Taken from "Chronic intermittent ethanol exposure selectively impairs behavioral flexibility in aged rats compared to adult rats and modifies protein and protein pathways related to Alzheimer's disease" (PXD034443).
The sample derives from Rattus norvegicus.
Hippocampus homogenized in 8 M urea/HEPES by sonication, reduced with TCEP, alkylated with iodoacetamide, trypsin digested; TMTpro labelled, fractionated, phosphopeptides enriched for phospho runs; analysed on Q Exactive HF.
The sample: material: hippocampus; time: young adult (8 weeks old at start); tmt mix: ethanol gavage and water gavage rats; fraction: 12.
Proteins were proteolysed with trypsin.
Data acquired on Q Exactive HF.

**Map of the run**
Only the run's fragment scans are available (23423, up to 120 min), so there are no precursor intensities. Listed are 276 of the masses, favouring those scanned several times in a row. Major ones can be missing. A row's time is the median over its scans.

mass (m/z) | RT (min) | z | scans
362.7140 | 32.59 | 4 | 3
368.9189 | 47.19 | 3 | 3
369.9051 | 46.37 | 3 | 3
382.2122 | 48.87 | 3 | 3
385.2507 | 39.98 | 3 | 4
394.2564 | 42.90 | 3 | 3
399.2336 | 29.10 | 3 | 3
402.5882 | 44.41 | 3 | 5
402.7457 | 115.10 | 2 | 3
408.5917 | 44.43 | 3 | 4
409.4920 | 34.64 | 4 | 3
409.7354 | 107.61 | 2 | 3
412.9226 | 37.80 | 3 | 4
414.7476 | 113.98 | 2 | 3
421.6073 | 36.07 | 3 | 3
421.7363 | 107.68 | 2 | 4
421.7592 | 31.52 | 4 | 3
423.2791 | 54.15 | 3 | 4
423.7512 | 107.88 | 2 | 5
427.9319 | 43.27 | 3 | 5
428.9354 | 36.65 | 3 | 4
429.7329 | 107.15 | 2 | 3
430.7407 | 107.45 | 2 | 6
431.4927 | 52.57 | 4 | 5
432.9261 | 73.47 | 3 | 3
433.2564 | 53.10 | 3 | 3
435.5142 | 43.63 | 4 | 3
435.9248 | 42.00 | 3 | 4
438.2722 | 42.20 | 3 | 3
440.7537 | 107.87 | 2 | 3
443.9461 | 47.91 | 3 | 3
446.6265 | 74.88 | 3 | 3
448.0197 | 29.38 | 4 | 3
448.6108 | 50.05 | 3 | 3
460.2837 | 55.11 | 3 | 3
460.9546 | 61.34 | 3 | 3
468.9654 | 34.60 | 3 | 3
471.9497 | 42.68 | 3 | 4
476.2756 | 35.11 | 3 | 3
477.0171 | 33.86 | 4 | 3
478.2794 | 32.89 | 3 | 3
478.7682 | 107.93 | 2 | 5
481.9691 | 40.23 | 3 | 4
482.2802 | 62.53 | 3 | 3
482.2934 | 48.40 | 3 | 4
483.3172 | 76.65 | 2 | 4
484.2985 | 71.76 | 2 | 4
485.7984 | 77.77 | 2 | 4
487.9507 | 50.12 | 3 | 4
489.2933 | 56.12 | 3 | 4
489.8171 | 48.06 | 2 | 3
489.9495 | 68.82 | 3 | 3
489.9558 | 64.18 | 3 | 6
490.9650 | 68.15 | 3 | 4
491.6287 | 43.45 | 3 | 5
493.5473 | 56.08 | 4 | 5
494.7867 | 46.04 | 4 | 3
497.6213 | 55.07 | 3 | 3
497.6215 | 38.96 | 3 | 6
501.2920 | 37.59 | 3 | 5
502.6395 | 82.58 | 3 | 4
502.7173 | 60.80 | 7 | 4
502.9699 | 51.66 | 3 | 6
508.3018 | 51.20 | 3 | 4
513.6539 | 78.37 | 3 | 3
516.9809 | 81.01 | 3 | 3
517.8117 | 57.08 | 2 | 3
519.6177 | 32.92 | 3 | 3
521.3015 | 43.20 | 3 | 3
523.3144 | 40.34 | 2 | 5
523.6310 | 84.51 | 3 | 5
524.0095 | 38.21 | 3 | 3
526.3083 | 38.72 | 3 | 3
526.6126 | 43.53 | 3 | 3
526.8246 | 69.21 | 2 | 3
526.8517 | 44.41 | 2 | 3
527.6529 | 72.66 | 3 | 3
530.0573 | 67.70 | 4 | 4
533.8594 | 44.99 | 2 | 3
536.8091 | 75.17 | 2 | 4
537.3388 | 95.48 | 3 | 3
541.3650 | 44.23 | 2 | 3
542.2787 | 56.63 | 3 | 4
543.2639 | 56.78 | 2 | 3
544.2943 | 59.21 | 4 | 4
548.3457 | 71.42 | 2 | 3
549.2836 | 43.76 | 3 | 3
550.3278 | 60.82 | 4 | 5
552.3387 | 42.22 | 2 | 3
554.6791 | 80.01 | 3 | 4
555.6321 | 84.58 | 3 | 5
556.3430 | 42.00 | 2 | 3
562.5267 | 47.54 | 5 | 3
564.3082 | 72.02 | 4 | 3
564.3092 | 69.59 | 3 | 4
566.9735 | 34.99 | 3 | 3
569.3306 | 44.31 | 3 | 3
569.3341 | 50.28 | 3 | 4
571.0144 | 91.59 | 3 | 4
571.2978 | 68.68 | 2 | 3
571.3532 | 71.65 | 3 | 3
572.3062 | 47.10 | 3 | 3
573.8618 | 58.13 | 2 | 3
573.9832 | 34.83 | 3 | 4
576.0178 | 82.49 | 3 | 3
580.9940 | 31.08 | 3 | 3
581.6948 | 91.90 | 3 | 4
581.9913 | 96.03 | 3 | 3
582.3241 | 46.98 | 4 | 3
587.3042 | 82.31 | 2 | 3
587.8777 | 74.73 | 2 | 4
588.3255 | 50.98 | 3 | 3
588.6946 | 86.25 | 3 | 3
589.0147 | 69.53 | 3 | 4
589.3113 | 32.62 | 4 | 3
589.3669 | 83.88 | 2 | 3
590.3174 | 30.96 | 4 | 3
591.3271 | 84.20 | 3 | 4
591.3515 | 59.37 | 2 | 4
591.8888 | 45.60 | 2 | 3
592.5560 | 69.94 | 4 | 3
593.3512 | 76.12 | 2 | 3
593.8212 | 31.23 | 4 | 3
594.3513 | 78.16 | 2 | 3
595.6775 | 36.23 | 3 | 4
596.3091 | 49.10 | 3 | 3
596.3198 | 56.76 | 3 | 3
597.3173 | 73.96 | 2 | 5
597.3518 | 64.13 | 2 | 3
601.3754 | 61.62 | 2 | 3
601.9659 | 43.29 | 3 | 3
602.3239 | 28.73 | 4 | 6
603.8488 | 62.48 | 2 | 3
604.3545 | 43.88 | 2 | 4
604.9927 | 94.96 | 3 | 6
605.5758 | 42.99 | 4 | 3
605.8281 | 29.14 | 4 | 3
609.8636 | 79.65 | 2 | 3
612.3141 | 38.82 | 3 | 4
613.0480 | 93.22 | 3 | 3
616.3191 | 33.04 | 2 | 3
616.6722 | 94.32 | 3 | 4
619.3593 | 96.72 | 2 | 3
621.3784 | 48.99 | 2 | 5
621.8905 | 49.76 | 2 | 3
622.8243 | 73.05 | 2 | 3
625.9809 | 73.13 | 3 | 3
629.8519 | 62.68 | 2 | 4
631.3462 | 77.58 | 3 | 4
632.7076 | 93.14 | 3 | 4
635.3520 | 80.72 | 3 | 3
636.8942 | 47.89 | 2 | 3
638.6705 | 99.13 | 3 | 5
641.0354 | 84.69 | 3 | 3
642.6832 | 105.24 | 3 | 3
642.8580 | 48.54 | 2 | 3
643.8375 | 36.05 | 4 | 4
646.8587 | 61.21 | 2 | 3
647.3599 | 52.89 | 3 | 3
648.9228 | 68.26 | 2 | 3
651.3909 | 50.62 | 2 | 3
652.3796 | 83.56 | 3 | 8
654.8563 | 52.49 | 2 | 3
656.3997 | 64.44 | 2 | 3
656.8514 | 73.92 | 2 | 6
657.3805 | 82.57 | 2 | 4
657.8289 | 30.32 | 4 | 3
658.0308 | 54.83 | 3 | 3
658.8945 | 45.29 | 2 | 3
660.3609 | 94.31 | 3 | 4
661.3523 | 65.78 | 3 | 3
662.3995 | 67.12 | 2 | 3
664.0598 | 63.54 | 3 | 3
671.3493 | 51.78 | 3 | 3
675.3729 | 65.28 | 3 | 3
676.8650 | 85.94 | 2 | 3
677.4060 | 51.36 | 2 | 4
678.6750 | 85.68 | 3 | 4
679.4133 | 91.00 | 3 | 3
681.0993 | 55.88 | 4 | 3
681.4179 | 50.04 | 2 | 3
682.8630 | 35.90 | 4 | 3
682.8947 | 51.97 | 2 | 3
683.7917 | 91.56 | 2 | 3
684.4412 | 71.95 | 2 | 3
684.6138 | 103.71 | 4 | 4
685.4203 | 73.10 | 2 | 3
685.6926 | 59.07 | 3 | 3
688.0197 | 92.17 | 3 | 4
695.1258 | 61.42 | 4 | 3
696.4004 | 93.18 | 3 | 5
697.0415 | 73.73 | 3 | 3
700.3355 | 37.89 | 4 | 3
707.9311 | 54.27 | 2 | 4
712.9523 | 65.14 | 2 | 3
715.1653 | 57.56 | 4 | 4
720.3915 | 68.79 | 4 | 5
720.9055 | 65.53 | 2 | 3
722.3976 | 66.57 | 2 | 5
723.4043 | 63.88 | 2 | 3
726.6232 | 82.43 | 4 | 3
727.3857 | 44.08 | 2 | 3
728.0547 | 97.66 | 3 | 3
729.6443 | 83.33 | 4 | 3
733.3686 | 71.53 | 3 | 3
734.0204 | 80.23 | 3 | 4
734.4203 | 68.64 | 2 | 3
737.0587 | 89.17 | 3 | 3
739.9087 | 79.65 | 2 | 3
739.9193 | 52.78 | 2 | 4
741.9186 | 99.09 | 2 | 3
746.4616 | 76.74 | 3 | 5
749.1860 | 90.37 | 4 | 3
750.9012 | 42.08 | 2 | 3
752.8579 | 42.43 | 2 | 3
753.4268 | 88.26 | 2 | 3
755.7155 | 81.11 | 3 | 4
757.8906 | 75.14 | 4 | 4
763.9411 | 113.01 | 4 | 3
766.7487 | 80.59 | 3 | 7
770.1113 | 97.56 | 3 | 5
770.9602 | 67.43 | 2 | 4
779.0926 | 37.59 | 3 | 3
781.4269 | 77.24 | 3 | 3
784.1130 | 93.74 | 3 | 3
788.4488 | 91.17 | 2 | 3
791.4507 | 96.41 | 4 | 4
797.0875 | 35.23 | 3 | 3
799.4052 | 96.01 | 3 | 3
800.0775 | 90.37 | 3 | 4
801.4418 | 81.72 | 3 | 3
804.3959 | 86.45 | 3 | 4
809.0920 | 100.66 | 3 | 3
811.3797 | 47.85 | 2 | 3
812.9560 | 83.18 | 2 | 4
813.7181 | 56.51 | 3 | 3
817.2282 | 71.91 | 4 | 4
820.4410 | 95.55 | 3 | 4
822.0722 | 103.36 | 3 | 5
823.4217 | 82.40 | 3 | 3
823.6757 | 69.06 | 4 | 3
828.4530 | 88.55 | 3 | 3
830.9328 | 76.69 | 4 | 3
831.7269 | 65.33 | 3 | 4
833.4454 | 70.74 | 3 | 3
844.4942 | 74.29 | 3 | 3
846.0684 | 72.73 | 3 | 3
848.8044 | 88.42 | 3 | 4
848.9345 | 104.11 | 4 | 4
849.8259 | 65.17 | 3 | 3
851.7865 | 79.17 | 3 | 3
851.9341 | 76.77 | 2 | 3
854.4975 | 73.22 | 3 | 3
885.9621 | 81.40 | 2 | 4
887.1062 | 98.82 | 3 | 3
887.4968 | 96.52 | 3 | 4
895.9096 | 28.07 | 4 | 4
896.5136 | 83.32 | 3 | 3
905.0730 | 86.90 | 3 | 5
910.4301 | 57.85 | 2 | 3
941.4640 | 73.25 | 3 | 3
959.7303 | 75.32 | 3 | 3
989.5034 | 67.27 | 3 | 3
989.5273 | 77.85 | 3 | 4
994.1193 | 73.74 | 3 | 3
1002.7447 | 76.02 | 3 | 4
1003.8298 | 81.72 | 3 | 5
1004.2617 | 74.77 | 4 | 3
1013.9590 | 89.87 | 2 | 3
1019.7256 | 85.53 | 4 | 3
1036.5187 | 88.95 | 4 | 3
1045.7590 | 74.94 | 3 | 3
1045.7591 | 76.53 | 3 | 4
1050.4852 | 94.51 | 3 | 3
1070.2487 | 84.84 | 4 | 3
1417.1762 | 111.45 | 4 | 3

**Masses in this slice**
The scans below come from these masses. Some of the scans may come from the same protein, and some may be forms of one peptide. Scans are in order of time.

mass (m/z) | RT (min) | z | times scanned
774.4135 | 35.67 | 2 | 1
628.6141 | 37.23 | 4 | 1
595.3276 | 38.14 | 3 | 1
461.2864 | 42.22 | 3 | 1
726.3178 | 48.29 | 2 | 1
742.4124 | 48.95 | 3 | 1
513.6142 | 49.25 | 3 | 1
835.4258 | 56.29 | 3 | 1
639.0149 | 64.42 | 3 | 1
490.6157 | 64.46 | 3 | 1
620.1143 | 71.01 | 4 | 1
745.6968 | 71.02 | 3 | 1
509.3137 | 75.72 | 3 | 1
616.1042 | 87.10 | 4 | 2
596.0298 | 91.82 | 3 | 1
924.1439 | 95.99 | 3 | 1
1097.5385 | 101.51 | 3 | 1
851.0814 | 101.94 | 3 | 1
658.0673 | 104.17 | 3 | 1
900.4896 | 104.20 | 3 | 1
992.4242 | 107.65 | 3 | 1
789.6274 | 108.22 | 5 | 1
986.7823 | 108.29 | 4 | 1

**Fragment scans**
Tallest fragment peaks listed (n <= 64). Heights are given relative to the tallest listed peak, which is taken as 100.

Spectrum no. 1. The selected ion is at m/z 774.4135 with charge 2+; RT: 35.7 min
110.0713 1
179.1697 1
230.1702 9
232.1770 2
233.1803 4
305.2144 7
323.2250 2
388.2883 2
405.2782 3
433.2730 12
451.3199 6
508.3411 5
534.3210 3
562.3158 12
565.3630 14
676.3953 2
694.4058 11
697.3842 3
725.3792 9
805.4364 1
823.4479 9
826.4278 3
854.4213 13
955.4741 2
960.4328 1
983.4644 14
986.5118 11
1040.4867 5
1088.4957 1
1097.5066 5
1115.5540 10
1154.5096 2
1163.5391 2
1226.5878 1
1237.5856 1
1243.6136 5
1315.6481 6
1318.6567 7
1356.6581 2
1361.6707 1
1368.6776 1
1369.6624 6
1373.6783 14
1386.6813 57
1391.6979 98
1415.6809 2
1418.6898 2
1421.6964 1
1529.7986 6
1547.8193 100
Top hit: [TMTpro]-QEYEEGGK[TMTpro] (0.99)
Protein: Actin-like protein 6B (Actl6b, P86173)
Marked peaks:
305.21 intact tag
405.28 a1
433.27 b1
451.32 y1
508.34 y2
534.32 a2
562.32 b2
565.36 y3
676.40 y4-H2O
694.41 y4
697.38 a3
725.38 b3
805.44 y5-H2O
823.45 y5
826.43 a4
854.42 b4
955.47 a5
983.46 b5
986.51 y6
1040.49 b6
1097.51 b7
1115.55 y7
1547.82 p

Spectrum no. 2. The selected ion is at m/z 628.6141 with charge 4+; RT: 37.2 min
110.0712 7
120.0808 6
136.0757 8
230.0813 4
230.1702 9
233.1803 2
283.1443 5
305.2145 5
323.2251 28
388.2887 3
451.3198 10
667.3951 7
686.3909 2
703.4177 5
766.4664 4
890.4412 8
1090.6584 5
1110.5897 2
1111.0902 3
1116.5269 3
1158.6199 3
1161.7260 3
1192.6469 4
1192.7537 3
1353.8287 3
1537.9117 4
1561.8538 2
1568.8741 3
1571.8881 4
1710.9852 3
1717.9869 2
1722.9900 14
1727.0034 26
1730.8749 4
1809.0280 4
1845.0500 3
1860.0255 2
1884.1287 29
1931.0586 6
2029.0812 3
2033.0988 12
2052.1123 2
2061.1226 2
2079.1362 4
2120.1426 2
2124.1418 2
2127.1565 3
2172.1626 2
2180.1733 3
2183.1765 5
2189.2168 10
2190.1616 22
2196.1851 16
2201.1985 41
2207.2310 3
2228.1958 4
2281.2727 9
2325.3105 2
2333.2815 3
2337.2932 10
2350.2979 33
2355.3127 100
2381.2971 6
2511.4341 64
Top hit: no confident match

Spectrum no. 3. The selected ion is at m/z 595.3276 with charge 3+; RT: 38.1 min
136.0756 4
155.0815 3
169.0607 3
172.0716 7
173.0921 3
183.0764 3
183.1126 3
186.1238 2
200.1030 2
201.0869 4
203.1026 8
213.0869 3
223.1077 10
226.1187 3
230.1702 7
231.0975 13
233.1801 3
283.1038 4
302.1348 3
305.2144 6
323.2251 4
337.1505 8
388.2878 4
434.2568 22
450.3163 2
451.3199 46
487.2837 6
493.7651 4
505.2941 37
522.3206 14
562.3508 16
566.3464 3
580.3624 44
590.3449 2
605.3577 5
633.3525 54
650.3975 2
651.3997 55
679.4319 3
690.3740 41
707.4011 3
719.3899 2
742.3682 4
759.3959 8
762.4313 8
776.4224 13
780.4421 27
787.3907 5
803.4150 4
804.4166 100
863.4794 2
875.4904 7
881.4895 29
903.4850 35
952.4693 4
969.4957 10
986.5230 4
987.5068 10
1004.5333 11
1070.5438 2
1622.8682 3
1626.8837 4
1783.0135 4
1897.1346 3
Top hit: [TMTpro]-EAQGNVTEAEK[TMTpro] (0.99)
Protein: Mitochondrial potassium channel (Ccdc51, Q5PPN7)
Marked peaks:
172.07 GN internal
173.09 EA-CO internal
183.08 EA-H2O internal
200.10 AQ internal
201.09 EA internal
203.10 TE-CO internal
213.09 TE-H2O internal
231.10 TE internal
302.13 TEA internal
305.21 intact tag
434.26 b1
451.32 y1
487.28 b2-H2O
505.29 b2
562.35 y2-H2O
580.36 y2
605.36 a3
633.35 b3
651.40 y3
690.37 b4
762.43 y4-H2O
776.42 a5
780.44 y4
787.39 b5-NH3
804.42 b5
863.48 y5-H2O
875.49 a6
881.49 y5
903.49 b6
986.52 b7-H2O
987.51 b7-NH3
1004.53 b7

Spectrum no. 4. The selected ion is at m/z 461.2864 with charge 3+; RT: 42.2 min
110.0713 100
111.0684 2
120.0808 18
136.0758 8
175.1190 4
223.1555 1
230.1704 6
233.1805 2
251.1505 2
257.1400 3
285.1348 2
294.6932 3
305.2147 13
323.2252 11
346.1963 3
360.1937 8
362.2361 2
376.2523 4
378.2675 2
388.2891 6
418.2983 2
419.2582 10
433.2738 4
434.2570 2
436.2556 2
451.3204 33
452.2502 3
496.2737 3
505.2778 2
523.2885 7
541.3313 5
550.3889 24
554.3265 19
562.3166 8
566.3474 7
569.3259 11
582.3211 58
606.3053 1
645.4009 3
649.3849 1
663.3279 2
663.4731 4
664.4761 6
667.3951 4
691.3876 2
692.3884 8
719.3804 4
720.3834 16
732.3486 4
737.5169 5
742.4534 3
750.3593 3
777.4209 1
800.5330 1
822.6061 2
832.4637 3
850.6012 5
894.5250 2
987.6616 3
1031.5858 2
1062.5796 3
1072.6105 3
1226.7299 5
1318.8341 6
Top hit: [TMTpro]-GGYHLVK[TMTpro] (0.99)
Protein: SRSF protein kinase 1 (Srpk1, A0A9K3Y6Q8)
Marked peaks:
110.07 Imm-H
136.08 Imm-Y
223.16 HL-CO internal
251.15 HL internal
305.21 intact tag
360.19 b4++
362.24 b1
419.26 b2
451.32 y1
550.39 y2
554.33 a3
582.32 b3
663.47 y3
691.39 a4
719.38 b4
800.53 y4
832.46 b5

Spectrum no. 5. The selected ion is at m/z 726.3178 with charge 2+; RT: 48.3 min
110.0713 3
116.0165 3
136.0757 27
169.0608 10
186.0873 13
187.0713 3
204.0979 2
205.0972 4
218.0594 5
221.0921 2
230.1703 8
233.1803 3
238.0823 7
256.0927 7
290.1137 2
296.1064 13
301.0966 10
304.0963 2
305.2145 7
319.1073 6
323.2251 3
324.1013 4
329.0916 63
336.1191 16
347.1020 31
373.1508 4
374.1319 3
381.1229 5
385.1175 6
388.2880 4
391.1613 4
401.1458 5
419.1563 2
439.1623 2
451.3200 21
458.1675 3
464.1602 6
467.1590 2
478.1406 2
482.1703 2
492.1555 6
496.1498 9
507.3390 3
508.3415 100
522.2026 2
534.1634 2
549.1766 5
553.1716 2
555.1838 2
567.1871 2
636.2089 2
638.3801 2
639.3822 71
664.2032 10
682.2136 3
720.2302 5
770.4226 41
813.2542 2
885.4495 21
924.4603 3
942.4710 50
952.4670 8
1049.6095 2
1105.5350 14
Top hit: EGC[Carbamidomethyl]YGDMMGK[TMTpro] (0.99)
Protein: Versican core protein (Vcan, D4A8Y6)
Marked peaks:
136.08 Imm-Y
169.06 b2-H2O
187.07 b2
218.06 GC[Carbamidomethyl] internal
221.09 YG internal
296.11 C[Carbamidomethyl]Y-CO internal
304.10 GDM internal
305.21 intact tag
319.11 a3
324.10 C[Carbamidomethyl]Y internal
329.09 b3-H2O
336.12 YGD internal
347.10 b3
381.12 GC[Carbamidomethyl]Y internal
451.32 y1
467.16 YGDM internal
492.16 b4-H2O
496.15 C[Carbamidomethyl]YGD internal
508.34 y2
549.18 b5-H2O
567.19 b5
639.38 y3
664.20 b6-H2O
682.21 b6
770.42 y4
813.25 b7
885.45 y5
924.46 y6-H2O
942.47 y6
1105.54 y7

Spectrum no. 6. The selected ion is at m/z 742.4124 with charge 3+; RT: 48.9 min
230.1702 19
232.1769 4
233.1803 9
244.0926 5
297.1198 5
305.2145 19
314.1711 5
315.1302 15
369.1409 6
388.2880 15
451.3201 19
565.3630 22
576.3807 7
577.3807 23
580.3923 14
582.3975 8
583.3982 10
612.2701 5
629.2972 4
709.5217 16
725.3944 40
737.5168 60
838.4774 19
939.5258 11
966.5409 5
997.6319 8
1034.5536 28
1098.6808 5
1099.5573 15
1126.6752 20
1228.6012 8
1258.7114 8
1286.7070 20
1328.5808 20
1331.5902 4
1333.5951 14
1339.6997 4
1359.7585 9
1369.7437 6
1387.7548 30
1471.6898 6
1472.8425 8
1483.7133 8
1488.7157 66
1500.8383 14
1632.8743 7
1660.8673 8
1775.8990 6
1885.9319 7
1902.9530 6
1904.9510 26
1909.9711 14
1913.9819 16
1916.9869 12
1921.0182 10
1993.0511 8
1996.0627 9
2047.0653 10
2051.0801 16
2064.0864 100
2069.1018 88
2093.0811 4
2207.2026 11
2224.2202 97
Top hit: [TMTpro]-K[TMTpro]PYEC[Carbamidomethyl]TLC[Carbamidomethyl]NK[TMTpro] (0.99)
Protein: Zinc finger and BTB domain containing 20 (Zbtb20, D4A1U1)
Marked peaks:
305.21 intact tag
451.32 y1
565.36 y2
709.52 a1
725.39 y3
737.52 b1
838.48 y4
939.53 y5
997.63 b3
1098.68 a4
1099.56 y6
1126.68 b4
1228.60 y7
1258.71 a5
1286.71 b5
1359.76 a6
1369.74 b6-H2O
1387.75 b6
1471.69 y9-NH3
1472.84 a7
1488.72 y9
1500.84 b7
1632.87 a8
1660.87 b8

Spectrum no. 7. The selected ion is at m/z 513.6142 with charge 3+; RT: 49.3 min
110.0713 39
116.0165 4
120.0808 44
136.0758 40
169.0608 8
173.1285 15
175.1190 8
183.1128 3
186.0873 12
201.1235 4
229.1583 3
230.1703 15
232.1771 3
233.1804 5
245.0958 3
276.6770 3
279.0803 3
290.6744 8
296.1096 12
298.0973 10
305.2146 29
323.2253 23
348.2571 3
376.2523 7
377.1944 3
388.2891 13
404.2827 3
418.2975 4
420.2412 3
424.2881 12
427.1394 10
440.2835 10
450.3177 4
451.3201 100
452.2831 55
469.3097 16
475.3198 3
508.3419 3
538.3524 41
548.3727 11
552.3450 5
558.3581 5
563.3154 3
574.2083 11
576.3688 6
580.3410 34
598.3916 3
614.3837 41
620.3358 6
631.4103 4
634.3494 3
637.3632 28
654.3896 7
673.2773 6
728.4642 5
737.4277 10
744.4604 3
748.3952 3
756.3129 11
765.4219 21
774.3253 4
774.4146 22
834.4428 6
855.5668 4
Top hit: [TMTpro]-FQGQC[Carbamidomethyl]YK[TMTpro] (0.99)
Protein: Versican core protein (Vcan, D4A8Y6)
Marked peaks:
120.08 Imm-F
136.08 Imm-Y
186.09 QG internal
305.21 intact tag
424.29 a1
451.32 y1
452.28 b1
552.35 a2
563.32 b2-NH3
580.34 b2
614.38 y2
620.34 b3-NH3
637.36 b3
737.43 a4
748.40 b4-NH3
765.42 b4
774.41 y3

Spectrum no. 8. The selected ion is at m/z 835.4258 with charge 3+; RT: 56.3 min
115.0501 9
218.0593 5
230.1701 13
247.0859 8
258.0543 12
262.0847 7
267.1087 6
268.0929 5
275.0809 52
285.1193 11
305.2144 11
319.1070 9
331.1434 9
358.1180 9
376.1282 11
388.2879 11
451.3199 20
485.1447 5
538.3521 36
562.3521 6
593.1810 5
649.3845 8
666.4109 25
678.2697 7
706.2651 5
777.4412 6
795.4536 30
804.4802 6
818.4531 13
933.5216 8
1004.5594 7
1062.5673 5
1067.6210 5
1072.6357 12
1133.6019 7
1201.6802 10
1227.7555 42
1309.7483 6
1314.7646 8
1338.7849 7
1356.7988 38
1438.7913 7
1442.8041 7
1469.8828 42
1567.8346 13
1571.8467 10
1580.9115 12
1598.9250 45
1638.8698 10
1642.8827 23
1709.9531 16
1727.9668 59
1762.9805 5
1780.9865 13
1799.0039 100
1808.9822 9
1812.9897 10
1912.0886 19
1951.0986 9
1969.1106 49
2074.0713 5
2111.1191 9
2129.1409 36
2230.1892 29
Top hit: NC[Carbamidomethyl]TC[Carbamidomethyl]GLAEELEK[TMTpro]EQSK[TMTpro] (0.99)
Protein: Anamorsin (Ciapin1, Q5XID1)
Marked peaks:
218.06 C[Carbamidomethyl]G internal
247.09 a2
258.05 b2-NH3
262.08 C[Carbamidomethyl]T internal
275.08 b2
305.21 intact tag
319.11 TC[Carbamidomethyl]G internal
331.14 C[Carbamidomethyl]GL internal
358.12 b3-H2O
376.13 b3
451.32 y1
538.35 y2
562.35 EK[TMTpro] internal
593.18 b5
649.38 y3-NH3
666.41 y3
678.27 a6
706.27 b6
777.44 y4-H2O
795.45 y4
804.48 ELEK[TMTpro] internal
1227.76 y5
1338.78 y6-H2O
1356.80 y6
1469.88 y7
1580.91 y8-H2O
1598.93 y8
1709.95 y9-H2O
1727.97 y9
1780.99 y10-H2O
1799.00 y10
1912.09 y11
1951.10 y12-H2O
1969.11 y12
2111.12 y13-H2O
2129.14 y13
2230.19 y14

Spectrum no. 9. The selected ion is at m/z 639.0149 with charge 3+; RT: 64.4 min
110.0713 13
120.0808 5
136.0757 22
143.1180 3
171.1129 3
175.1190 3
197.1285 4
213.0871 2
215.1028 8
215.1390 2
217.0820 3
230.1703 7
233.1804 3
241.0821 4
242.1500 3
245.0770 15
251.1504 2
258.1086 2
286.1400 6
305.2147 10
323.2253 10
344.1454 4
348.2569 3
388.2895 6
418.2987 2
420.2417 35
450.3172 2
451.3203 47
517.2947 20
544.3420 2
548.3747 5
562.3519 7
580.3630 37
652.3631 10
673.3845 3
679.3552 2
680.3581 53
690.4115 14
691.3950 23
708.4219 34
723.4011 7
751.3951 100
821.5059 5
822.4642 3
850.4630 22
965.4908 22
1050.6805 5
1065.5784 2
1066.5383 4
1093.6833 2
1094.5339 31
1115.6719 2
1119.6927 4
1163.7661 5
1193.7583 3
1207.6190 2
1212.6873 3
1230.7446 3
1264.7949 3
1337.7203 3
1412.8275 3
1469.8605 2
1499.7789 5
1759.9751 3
Top hit: [TMTpro]-DPYAVDEIQEK[TMTpro] (0.99)
Protein: Versican core protein (Vcan, D4A8Y6)
Marked peaks:
136.08 Imm-Y
143.12 AV-CO internal
171.11 AV internal
215.10 VD internal
217.08 DE-CO internal
242.15 IQ internal
245.08 DE internal
258.11 QE internal
286.14 AVD internal
305.21 intact tag
344.15 VDE internal
420.24 b1
451.32 y1
517.29 b2
562.35 y2-H2O
580.36 y2
652.36 a3
680.36 b3
690.41 y3-H2O
691.40 y3-NH3
708.42 y3
723.40 a4
751.40 b4
821.51 y4
822.46 a5
850.46 b5
965.49 b6
1065.58 y6
1066.54 a7
1094.53 b7
1207.62 b8

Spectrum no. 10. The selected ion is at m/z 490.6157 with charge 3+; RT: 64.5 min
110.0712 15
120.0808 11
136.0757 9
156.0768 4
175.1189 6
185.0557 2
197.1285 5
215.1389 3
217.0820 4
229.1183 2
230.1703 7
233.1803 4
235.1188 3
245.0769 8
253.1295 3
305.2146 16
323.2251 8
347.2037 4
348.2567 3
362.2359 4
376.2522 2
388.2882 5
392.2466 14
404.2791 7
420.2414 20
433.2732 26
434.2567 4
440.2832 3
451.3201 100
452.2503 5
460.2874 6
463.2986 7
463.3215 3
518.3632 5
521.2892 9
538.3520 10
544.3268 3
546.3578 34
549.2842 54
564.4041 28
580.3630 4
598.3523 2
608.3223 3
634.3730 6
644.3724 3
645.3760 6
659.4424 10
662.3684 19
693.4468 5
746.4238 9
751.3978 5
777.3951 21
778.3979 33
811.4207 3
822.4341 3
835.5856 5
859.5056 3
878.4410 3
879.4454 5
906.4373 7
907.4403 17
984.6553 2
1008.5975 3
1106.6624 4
Top hit: [TMTpro]-DELDELK[TMTpro] (0.98)
Protein: Plastin-3 (Pls3, Q63598) (or a close relative)
Marked peaks:
217.08 DE-CO internal
229.12 LD internal
245.08 DE internal
305.21 intact tag
392.25 a1
420.24 b1
451.32 y1
521.29 a2
549.28 b2
564.40 y2
634.37 a3
662.37 b3
693.45 y3
777.40 b4
878.44 a5
906.44 b5
Likely co-fragmented peptide: [TMTpro]-GAILTTM[Oxidation]LATR (3+, m/z 489.96): y1 175.12, y3 347.20, b2 433.27, y4 460.29, b3 546.36, b4 659.44

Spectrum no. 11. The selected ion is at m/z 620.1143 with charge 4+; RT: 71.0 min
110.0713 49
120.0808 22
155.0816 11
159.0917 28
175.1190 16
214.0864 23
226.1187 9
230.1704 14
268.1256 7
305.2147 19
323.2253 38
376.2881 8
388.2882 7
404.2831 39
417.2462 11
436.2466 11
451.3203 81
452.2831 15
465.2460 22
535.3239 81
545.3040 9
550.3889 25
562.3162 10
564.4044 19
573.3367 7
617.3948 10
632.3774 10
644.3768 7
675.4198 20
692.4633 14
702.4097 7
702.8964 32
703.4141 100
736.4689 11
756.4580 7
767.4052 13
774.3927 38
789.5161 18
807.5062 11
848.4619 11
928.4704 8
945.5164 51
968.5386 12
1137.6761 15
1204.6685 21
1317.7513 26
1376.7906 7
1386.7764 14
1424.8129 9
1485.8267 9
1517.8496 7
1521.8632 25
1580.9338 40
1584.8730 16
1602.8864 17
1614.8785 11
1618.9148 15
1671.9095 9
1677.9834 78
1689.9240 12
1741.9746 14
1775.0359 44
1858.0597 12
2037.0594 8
Top hit: unassigned

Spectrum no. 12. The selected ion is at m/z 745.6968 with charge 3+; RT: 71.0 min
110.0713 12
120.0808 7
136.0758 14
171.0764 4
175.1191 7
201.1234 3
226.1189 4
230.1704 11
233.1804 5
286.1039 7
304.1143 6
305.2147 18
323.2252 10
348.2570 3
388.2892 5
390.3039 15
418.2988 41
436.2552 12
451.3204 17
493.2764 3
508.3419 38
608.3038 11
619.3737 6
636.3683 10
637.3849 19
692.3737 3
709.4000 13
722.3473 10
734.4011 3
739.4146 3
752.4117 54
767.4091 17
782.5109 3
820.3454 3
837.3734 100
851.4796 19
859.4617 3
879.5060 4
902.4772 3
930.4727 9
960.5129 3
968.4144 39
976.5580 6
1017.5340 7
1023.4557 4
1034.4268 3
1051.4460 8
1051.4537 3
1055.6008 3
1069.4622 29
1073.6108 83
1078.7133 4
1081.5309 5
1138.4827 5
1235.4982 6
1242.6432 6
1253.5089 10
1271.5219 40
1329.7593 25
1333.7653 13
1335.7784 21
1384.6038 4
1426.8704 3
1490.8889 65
Top hit: [TMTpro]-MGDNDMTSDLVDEGK[TMTpro] (0.99)
Protein: LMBR1 domain containing 2 (Lmbrd2, D3ZUP8)
Marked peaks:
286.10 TSD-H2O internal
304.11 TSD internal
305.21 intact tag
436.26 b1
451.32 y1
493.28 b2
508.34 y2
608.30 b3
619.37 y3-H2O
637.38 y3
722.35 b4
734.40 y4-H2O
752.41 y4
820.35 b5-NH3
837.37 b5
851.48 y5
968.41 b6
1051.45 b7-H2O
1069.46 b7
1138.48 b8-H2O
1253.51 b9-H2O
1271.52 b9
1384.60 b10

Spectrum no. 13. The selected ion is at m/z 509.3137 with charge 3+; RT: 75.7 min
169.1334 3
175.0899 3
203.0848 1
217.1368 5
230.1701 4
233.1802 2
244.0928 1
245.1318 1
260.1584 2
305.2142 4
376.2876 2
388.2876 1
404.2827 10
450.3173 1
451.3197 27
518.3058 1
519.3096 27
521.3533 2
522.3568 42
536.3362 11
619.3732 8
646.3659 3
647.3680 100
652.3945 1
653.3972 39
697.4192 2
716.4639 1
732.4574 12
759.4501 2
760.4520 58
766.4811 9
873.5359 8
Top hit: [TMTpro]-VDQIIMAK[TMTpro] (0.99)
Protein: T-complex protein 1 subunit theta (Cct8, D4ACB8)
Marked peaks:
175.09 MA-CO internal
203.08 MA internal
217.14 IM-CO internal
244.09 DQ internal
245.13 IM internal
305.21 intact tag
376.29 a1
404.28 b1
451.32 y1
519.31 b2
522.36 y2
619.37 a3
647.37 b3
653.40 y3
732.46 a4
760.45 b4
766.48 y4
873.54 b5

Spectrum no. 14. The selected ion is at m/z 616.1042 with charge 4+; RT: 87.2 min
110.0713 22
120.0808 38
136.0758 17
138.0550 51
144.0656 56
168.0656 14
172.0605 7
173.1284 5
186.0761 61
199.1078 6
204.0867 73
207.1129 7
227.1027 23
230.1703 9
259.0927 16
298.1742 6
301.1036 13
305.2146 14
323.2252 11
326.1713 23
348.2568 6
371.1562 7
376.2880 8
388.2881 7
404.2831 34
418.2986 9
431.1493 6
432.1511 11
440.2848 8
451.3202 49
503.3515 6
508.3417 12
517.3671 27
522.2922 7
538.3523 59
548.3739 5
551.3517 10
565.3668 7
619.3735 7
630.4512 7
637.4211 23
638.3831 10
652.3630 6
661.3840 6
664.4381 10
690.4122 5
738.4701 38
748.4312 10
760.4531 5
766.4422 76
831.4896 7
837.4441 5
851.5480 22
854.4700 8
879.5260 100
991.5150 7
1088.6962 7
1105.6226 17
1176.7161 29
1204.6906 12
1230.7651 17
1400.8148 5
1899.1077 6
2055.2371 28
Top hit: [TMTpro]-VFSQIPEVITVSK[TMTpro] with O-linked sugar of composition HexNAc2 (+406.159 Da) (unlocalised) (0.90)
Protein: Versican core protein (Vcan, D4A8Y6)
Marked peaks:
120.08 Imm-F
138.06 HexNAc fragment oxonium
144.07 HexNAc fragment oxonium
168.07 HexNAc-2H2O oxonium
186.08 HexNAc-H2O oxonium
199.11 PE-CO internal
204.09 HexNAc oxonium
227.10 PE internal
305.21 intact tag
326.17 PEV internal
376.29 a1
404.28 b1
451.32 y1
538.35 y2
551.35 b2
637.42 y3
638.38 b3
738.47 y4
748.43 b4-H2O
766.44 b4
851.55 y5
879.53 b5
1105.62 b7
1176.72 y8
1204.69 b8
1400.81 b10-H2O
2055.24 Y0

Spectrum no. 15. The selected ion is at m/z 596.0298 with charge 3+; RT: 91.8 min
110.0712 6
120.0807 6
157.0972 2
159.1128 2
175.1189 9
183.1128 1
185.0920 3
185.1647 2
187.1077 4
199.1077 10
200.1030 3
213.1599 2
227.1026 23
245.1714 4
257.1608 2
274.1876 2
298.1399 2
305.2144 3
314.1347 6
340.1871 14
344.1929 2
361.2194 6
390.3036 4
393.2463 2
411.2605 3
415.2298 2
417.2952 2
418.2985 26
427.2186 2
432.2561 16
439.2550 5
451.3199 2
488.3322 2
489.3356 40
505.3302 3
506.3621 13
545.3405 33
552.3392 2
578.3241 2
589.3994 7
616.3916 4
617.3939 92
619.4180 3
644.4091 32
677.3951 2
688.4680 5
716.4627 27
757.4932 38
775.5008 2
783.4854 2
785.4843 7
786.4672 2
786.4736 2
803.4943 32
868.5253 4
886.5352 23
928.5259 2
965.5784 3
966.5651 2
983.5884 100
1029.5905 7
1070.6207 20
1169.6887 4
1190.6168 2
Top hit: [TMTpro]-LAQVSPELVLASVR (0.99)
Protein: Exportin-T (Xpot, A0A8I5ZT11)
Marked peaks:
157.10 SP-CO internal
159.11 VS-CO internal
175.12 y1
185.09 SP internal
185.16 LV-CO internal
187.11 VS internal
199.11 PE-CO internal
200.10 AQ internal
213.16 LV internal
227.10 PE internal
257.16 y2-NH3
274.19 y2
305.21 intact tag
314.13 SPE internal
340.19 PEL internal
344.19 y3-NH3
361.22 y3
390.30 a1
415.23 y4-NH3
418.30 b1
427.22 SPEL internal
432.26 y4
439.26 PELV internal
489.34 b2
545.34 y5
552.34 PELVL internal
589.40 a3
617.39 b3
644.41 y6
688.47 a4
716.46 b4
757.49 y7
775.50 a5
785.48 b5-H2O
786.47 b5-NH3
803.49 b5
868.53 y8-H2O
886.54 y8
965.58 y9-H2O
966.57 y9-NH3
983.59 y9
1029.59 b7
1070.62 y10
1169.69 y11

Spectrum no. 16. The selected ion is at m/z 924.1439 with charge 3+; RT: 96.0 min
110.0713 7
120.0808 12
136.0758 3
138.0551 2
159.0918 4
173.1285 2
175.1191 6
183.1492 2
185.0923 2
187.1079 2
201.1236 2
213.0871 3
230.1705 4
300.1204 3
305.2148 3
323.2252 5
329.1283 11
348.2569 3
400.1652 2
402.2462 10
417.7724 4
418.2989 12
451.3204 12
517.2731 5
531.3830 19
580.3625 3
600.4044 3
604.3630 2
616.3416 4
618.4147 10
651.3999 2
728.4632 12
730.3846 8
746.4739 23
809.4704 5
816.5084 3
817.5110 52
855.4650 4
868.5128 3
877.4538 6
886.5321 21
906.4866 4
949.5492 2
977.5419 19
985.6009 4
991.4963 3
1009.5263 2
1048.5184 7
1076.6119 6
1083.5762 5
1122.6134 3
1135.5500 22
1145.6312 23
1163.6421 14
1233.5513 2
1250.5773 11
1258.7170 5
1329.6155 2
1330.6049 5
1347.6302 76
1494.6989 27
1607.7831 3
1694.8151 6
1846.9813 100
Top hit: [TMTpro]-LISQAC[Carbamidomethyl]VSIFPDSGNFNVDNIR (0.99)
Protein: T-complex protein 1 subunit theta (Cct8, D4ACB8)
Marked peaks:
120.08 Imm-F
173.13 IS-CO internal
175.12 y1
185.09 PD-CO internal
187.11 VS internal
201.12 IS internal
213.09 PD internal
300.12 PDS internal
305.21 intact tag
402.25 y3
418.30 b1
517.27 y4
531.38 b2
600.40 b3-H2O
616.34 y5
618.41 b3
728.46 b4-H2O
730.38 y6
746.47 b4
817.51 b5
877.45 y7
949.55 a6
977.54 b6
991.50 y8
1048.52 y9
1076.61 b7
1135.55 y10
1145.63 b8-H2O
1163.64 b8
1233.55 y11-NH3
1250.58 y11
1258.72 b9-H2O
1329.62 y12-H2O
1330.60 y12-NH3
1347.63 y12
1494.70 y13
1607.78 y14
1694.82 y15

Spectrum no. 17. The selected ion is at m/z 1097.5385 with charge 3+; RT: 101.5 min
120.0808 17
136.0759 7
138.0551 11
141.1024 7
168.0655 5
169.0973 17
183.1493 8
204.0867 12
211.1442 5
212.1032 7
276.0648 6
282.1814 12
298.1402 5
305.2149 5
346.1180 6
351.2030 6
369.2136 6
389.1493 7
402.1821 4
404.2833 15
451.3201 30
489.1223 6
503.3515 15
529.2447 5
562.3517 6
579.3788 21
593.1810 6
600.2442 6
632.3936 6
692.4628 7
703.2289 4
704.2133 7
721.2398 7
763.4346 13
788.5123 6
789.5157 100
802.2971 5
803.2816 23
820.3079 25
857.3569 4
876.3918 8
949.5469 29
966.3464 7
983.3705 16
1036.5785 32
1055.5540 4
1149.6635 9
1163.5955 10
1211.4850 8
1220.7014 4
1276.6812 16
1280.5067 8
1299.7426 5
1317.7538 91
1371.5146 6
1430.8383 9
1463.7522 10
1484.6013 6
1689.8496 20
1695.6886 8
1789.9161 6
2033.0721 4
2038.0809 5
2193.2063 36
Top hit: QC[Carbamidomethyl]GC[Carbamidomethyl]SQVYLDC[Carbamidomethyl]LQTFLPALSC[Carbamidomethyl]PLQK[TMTpro] (0.99)
Protein: Exportin-T (Xpot, A0A8I5ZT11)
Marked peaks:
120.08 Imm-F
136.08 Imm-Y
141.10 PA-CO internal
169.10 PA internal
183.15 LP-CO internal
211.14 LP internal
276.06 DC[Carbamidomethyl] internal
282.18 LPA internal
305.21 intact tag
346.12 b3
369.21 PALS internal
389.15 LDC[Carbamidomethyl] internal
402.18 C[Carbamidomethyl]LQ internal
451.32 y1
489.12 b4-NH3
529.24 PALSC[Carbamidomethyl] internal
562.35 y2-NH3
579.38 y2
593.18 b5
692.46 y3
703.23 b6-H2O
704.21 b6-NH3
721.24 b6
789.52 y4
802.30 b7-H2O
803.28 b7-NH3
820.31 b7
949.55 y5
966.35 b8-NH3
983.37 b8
1036.58 y6
1149.66 y7
1211.49 b10
1220.70 y8
1276.68 y19-H2O++
1299.74 y9-H2O
1317.75 y9
1371.51 b11
1430.84 y10
1484.60 b12
1695.69 b14-H2O

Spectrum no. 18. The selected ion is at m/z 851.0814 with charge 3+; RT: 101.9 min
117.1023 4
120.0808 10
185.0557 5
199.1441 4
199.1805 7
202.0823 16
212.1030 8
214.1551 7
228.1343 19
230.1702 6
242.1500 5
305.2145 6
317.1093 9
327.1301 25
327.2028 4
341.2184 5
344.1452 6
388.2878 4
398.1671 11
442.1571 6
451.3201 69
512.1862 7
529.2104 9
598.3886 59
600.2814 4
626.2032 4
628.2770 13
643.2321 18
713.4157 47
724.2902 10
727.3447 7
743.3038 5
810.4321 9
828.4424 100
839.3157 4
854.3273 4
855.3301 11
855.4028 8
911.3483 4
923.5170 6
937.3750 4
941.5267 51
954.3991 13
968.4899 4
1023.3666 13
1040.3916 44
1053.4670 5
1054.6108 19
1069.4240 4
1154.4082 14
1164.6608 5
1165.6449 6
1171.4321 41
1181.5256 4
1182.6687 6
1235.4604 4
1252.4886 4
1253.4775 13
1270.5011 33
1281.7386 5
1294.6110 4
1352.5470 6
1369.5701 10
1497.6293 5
Top hit: NSDPNDPNGEMVVQLLDDFK[TMTpro] (0.99)
Protein: SRSF protein kinase 1 (Srpk1, A0A9K3Y6Q8)
Marked peaks:
120.08 Imm-F
185.06 b2-NH3
199.14 VV internal
202.08 b2
212.10 PN internal
214.16 QL-CO internal
228.13 VQ internal
242.15 QL internal
305.21 intact tag
317.11 b3
327.13 DPN internal
327.20 VVQ internal
341.22 VQL internal
344.15 LDD internal
398.17 PNGE internal
442.16 DPND internal
451.32 y1
529.21 PNGEM internal
598.39 y2
626.20 b6-NH3
628.28 PNGEMV internal
643.23 b6
713.42 y3
810.43 y4-H2O
828.44 y4
854.33 b8
911.35 b9
923.52 y5-H2O
941.53 y5
1023.37 b10-NH3
1040.39 b10
1054.61 y6
1154.41 b11-NH3
1164.66 y7-H2O
1165.64 y7-NH3
1171.43 b11
1182.67 y7
1252.49 b12-H2O
1253.48 b12-NH3
1270.50 b12
1281.74 y8
1352.55 b13-NH3
1369.57 b13
1497.63 b14

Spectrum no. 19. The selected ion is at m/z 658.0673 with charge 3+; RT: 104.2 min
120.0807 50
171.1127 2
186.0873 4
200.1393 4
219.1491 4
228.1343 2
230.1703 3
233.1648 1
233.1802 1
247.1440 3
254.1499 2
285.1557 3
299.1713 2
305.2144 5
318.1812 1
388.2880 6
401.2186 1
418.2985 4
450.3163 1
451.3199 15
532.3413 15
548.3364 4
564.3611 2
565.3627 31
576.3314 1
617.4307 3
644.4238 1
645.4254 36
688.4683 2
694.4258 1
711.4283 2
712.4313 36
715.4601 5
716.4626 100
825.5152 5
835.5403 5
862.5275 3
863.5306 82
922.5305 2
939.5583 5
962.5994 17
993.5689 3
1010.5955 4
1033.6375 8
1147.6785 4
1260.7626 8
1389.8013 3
Top hit: [TMTpro]-LNLAFVANLFNK[TMTpro] (0.99)
Protein: Plastin-3 (Pls3, Q63598)
Marked peaks:
120.08 Imm-F
171.11 VA internal
186.09 AN internal
200.14 NL-CO internal
219.15 FV-CO internal
228.13 NL internal
247.14 FV internal
285.16 VAN internal
299.17 NLA internal
305.21 intact tag
318.18 AFV internal
418.30 b1
451.32 y1
532.34 b2
548.34 y2-NH3
565.36 y2
617.43 a3
645.43 b3
688.47 a4
712.43 y3
716.46 b4
825.52 y4
835.54 a5
863.53 b5
922.53 y5-NH3
939.56 y5
962.60 b6
993.57 y6-NH3
1010.60 y6
1033.64 b7
1147.68 b8
1260.76 b9

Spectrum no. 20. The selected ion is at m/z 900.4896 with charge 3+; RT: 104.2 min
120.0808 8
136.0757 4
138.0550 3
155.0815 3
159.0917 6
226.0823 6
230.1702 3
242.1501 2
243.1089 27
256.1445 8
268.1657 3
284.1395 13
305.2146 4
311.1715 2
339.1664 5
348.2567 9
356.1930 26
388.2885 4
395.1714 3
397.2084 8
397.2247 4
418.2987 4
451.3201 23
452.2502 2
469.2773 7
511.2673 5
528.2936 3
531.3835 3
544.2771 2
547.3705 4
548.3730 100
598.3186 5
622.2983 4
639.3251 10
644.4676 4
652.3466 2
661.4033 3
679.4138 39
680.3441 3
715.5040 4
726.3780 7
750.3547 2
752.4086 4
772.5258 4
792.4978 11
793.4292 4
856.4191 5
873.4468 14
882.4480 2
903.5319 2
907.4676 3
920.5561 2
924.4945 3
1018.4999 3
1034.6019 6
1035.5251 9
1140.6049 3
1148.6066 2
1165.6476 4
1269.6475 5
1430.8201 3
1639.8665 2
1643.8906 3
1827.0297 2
Top hit: NQLLEQFPGIEPWLNQIMPK[TMTpro] (0.99)
Protein: Malignant T-cell-amplified sequence 1 (Mcts1, Q4G009)
Marked peaks:
120.08 Imm-F
155.08 PG internal
159.09 Imm-W
226.08 b2-NH3
242.15 QL internal
243.11 b2
256.14 PW-CO internal
268.17 PGI internal
284.14 PW internal
305.21 intact tag
339.17 b3-NH3
356.19 b3
397.21 PGIE internal
397.22 PWL internal
451.32 y1
452.25 b4-NH3
469.28 b4
511.27 PWLN internal
548.37 y2
598.32 b5
639.33 PWLNQ internal
661.40 y3-H2O
679.41 y3
680.34 PGIEPW internal
726.38 b6
752.41 PWLNQI internal
792.50 y4
856.42 b7-NH3
873.45 b7
903.53 y5-NH3
920.56 y5
1034.60 y6
1140.60 b10
1269.65 b11
1430.82 y9
1827.03 y13

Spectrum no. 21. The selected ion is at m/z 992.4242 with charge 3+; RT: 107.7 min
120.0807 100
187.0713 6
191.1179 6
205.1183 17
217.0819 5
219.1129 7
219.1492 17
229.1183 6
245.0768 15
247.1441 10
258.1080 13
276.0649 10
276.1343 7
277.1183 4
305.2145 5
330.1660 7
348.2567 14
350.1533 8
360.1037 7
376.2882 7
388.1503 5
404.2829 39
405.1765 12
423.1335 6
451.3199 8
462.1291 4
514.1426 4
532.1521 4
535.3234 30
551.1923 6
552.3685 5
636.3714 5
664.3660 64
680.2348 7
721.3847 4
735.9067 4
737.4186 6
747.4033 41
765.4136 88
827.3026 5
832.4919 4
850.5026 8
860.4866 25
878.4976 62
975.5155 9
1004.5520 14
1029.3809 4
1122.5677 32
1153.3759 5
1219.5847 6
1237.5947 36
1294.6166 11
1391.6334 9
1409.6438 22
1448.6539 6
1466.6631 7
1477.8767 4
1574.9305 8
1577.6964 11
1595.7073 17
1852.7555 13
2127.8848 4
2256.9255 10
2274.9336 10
Top hit: [TMTpro]-VMETLDEDGDGEC[Carbamidomethyl]DFQEFMAFVS (0.99)
Protein: Protein S100-B (S100b, P04631)
Marked peaks:
120.08 Imm-F
187.07 GE internal
191.12 AF-CO internal
205.12 y2
217.08 DE-CO internal
219.11 AF internal
219.15 FV-CO internal
229.12 LD internal
245.08 DE internal
247.14 FV internal
258.11 QE internal
276.06 C[Carbamidomethyl]D internal
276.13 FQ internal
277.12 EF internal
305.21 intact tag
330.17 TLD internal
350.15 FMA internal
360.10 DED internal
376.29 a1
404.28 b1
405.18 FQE internal
423.13 C[Carbamidomethyl]DF internal
462.13 DGEC[Carbamidomethyl] internal
535.32 b2
551.19 C[Carbamidomethyl]DFQ internal
636.37 a3
664.37 b3
737.42 a4
747.40 b4-H2O
765.41 b4
850.50 a5
860.49 b5-H2O
878.50 b5
975.52 b6-H2O
1122.57 b7
1219.58 b8-H2O
1237.59 b8
1294.62 b9
1391.63 b10-H2O
1409.64 b10
1448.65 b11-H2O
1466.66 b11
1577.70 b12-H2O
1595.71 b12
1852.76 b14-H2O
2127.88 b16-H2O
2256.93 b17-H2O
2274.93 b17

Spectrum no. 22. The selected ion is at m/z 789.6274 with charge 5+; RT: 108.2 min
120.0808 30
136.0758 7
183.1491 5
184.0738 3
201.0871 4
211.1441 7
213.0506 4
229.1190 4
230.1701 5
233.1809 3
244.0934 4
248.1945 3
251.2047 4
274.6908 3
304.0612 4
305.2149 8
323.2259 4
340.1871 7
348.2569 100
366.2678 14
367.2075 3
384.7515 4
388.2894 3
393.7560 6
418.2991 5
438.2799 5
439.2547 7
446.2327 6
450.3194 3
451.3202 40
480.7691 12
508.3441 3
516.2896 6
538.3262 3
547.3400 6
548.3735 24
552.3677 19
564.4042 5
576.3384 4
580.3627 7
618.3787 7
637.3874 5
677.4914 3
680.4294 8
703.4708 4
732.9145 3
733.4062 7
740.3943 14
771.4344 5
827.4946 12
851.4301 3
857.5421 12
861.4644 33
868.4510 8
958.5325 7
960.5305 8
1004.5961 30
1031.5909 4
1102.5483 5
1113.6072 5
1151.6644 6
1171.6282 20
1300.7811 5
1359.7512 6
Top hit: [TMTpro]-LEADQVATGVAIGMGMVPLEVVSETALMFQTK[TMTpro] (0.90)
Protein: 3-oxoacyl-[acyl-carrier-protein] synthase, mitochondrial (Oxsm, G3V6R7)
Marked peaks:
120.08 Imm-F
305.21 intact tag
340.19 PLE internal
418.30 b1
439.25 VPLE internal
451.32 y1
538.33 PLEVV internal
547.34 b2
552.37 y2
618.38 b3
680.43 y3
733.41 b4
827.49 y4
861.46 b5
958.53 y5
960.53 b6
1171.63 b9-H2O
1359.75 b11

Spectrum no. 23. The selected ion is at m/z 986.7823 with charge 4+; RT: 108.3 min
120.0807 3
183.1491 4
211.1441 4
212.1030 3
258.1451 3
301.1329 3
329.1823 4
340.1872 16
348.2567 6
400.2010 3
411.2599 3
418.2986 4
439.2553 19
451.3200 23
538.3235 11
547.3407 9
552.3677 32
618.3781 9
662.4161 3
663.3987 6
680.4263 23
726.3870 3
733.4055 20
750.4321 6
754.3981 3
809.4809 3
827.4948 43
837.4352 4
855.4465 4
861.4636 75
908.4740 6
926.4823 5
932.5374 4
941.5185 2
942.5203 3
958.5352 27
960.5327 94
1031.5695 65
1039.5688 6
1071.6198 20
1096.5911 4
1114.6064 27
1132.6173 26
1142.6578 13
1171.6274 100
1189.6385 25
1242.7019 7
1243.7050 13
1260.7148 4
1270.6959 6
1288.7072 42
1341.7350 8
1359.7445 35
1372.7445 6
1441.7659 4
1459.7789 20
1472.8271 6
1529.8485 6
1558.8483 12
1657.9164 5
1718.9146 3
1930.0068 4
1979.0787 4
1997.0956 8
The same neutral mass as scan 22, in a different charge state and at about the same time. The peaks in common include scan 22's b5, b6, b11, y1, y2, y3, y4 and y5.
Top hit: [TMTpro]-LEADQVATGVAIGMGMVPLEVVSETALMFQTK[TMTpro] (0.99)
Protein: 3-oxoacyl-[acyl-carrier-protein] synthase, mitochondrial (Oxsm, G3V6R7)
Marked peaks:
120.08 Imm-F
183.15 PL-CO internal
211.14 PL internal
258.15 TGV internal
329.18 VATG internal
340.19 PLE internal
418.30 b1
439.26 VPLE internal
451.32 y1
538.32 PLEVV internal
547.34 b2
552.37 y2
618.38 b3
662.42 y3-H2O
663.40 y3-NH3
680.43 y3
733.41 b4
809.48 y4-H2O
827.49 y4
861.46 b5
932.54 a6
942.52 b6-H2O
958.54 y5
960.53 b6
1031.57 b7
1071.62 y6
1114.61 b8-H2O
1132.62 b8
1142.66 y7
1171.63 b9-H2O
1189.64 b9
1243.71 y8
1260.71 a10
1270.70 b10-H2O
1288.71 b10
1341.74 b11-H2O
1359.74 b11
1372.74 y9
1441.77 y10-H2O
1459.78 y10
1472.83 b12
1529.85 b13
1558.85 y11
1657.92 y12
1930.01 b17-H2O
1979.08 y15-H2O
1997.10 y15

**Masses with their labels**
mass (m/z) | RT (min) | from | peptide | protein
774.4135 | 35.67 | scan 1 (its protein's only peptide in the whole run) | [TMTpro]-QEYEEGGK[TMTpro] | Actl6b (rests on one peptide)
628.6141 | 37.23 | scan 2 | not assigned | -
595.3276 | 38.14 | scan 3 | [TMTpro]-EAQGNVTEAEK[TMTpro] | Ccdc51
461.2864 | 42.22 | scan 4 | [TMTpro]-GGYHLVK[TMTpro] | Srpk1
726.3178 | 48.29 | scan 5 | EGC[Carbamidomethyl]YGDMMGK[TMTpro] | Vcan
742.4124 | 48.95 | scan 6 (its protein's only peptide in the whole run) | [TMTpro]-K[TMTpro]PYEC[Carbamidomethyl]TLC[Carbamidomethyl]NK[TMTpro] | Zbtb20 (rests on one peptide)
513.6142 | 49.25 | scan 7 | [TMTpro]-FQGQC[Carbamidomethyl]YK[TMTpro] | Vcan
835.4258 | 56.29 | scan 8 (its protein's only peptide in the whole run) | NC[Carbamidomethyl]TC[Carbamidomethyl]GLAEELEK[TMTpro]EQSK[TMTpro] | Ciapin1 (rests on one peptide)
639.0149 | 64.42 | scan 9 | [TMTpro]-DPYAVDEIQEK[TMTpro] | Vcan
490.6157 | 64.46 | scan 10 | [TMTpro]-DELDELK[TMTpro] | Pls3 (or a close relative)
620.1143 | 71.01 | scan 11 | not assigned | -
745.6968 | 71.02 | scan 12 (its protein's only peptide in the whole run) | [TMTpro]-MGDNDMTSDLVDEGK[TMTpro] | Lmbrd2 (rests on one peptide)
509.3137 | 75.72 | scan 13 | [TMTpro]-VDQIIMAK[TMTpro] | Cct8
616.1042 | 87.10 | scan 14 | [TMTpro]-VFSQIPEVITVSK[TMTpro] with O-linked sugar of composition HexNAc2 (+406.159 Da); the site is not settled | Vcan
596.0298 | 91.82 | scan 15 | [TMTpro]-LAQVSPELVLASVR | Xpot
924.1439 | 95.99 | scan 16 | [TMTpro]-LISQAC[Carbamidomethyl]VSIFPDSGNFNVDNIR | Cct8
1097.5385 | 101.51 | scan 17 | QC[Carbamidomethyl]GC[Carbamidomethyl]SQVYLDC[Carbamidomethyl]LQTFLPALSC[Carbamidomethyl]PLQK[TMTpro] | Xpot
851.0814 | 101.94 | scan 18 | NSDPNDPNGEMVVQLLDDFK[TMTpro] | Srpk1
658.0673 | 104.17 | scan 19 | [TMTpro]-LNLAFVANLFNK[TMTpro] | Pls3
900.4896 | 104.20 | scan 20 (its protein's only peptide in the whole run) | NQLLEQFPGIEPWLNQIMPK[TMTpro] | Mcts1 (rests on one peptide)
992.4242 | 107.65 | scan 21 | [TMTpro]-VMETLDEDGDGEC[Carbamidomethyl]DFQEFMAFVS | S100b
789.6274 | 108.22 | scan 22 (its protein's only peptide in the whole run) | [TMTpro]-LEADQVATGVAIGMGMVPLEVVSETALMFQTK[TMTpro] | Oxsm (rests on one peptide)
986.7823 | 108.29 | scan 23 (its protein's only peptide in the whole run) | [TMTpro]-LEADQVATGVAIGMGMVPLEVVSETALMFQTK[TMTpro] | Oxsm (rests on one peptide)

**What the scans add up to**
- Scans 4 and 18: 2 peptides of SRSF protein kinase 1 (Srpk1, A0A9K3Y6Q8). These scans cover residues 65-71 and 133-152 of its 655 residues.
- Scans 5, 7, 9 and 14: 4 peptides of Versican core protein (Vcan, D4A8Y6). These scans cover residues 215-224, 577-589, 698-708 and 3137-3143 of its 3357 residues.
- Scans 10 and 19: 2 peptides of Plastin-3 (Pls3, Q63598). These scans cover residues 12-18 and 365-376 of its 630 residues. 1 of the peptides could also come from a close relative.
- Scans 13 and 16: 2 peptides of T-complex protein 1 subunit theta (Cct8, D4ACB8). These scans cover residues 182-203 and 521-528 of its 548 residues.
- Scans 15 and 17: 2 peptides of Exportin-T (Xpot, A0A8I5ZT11). These scans cover residues 415-428 and 673-697 of its 962 residues.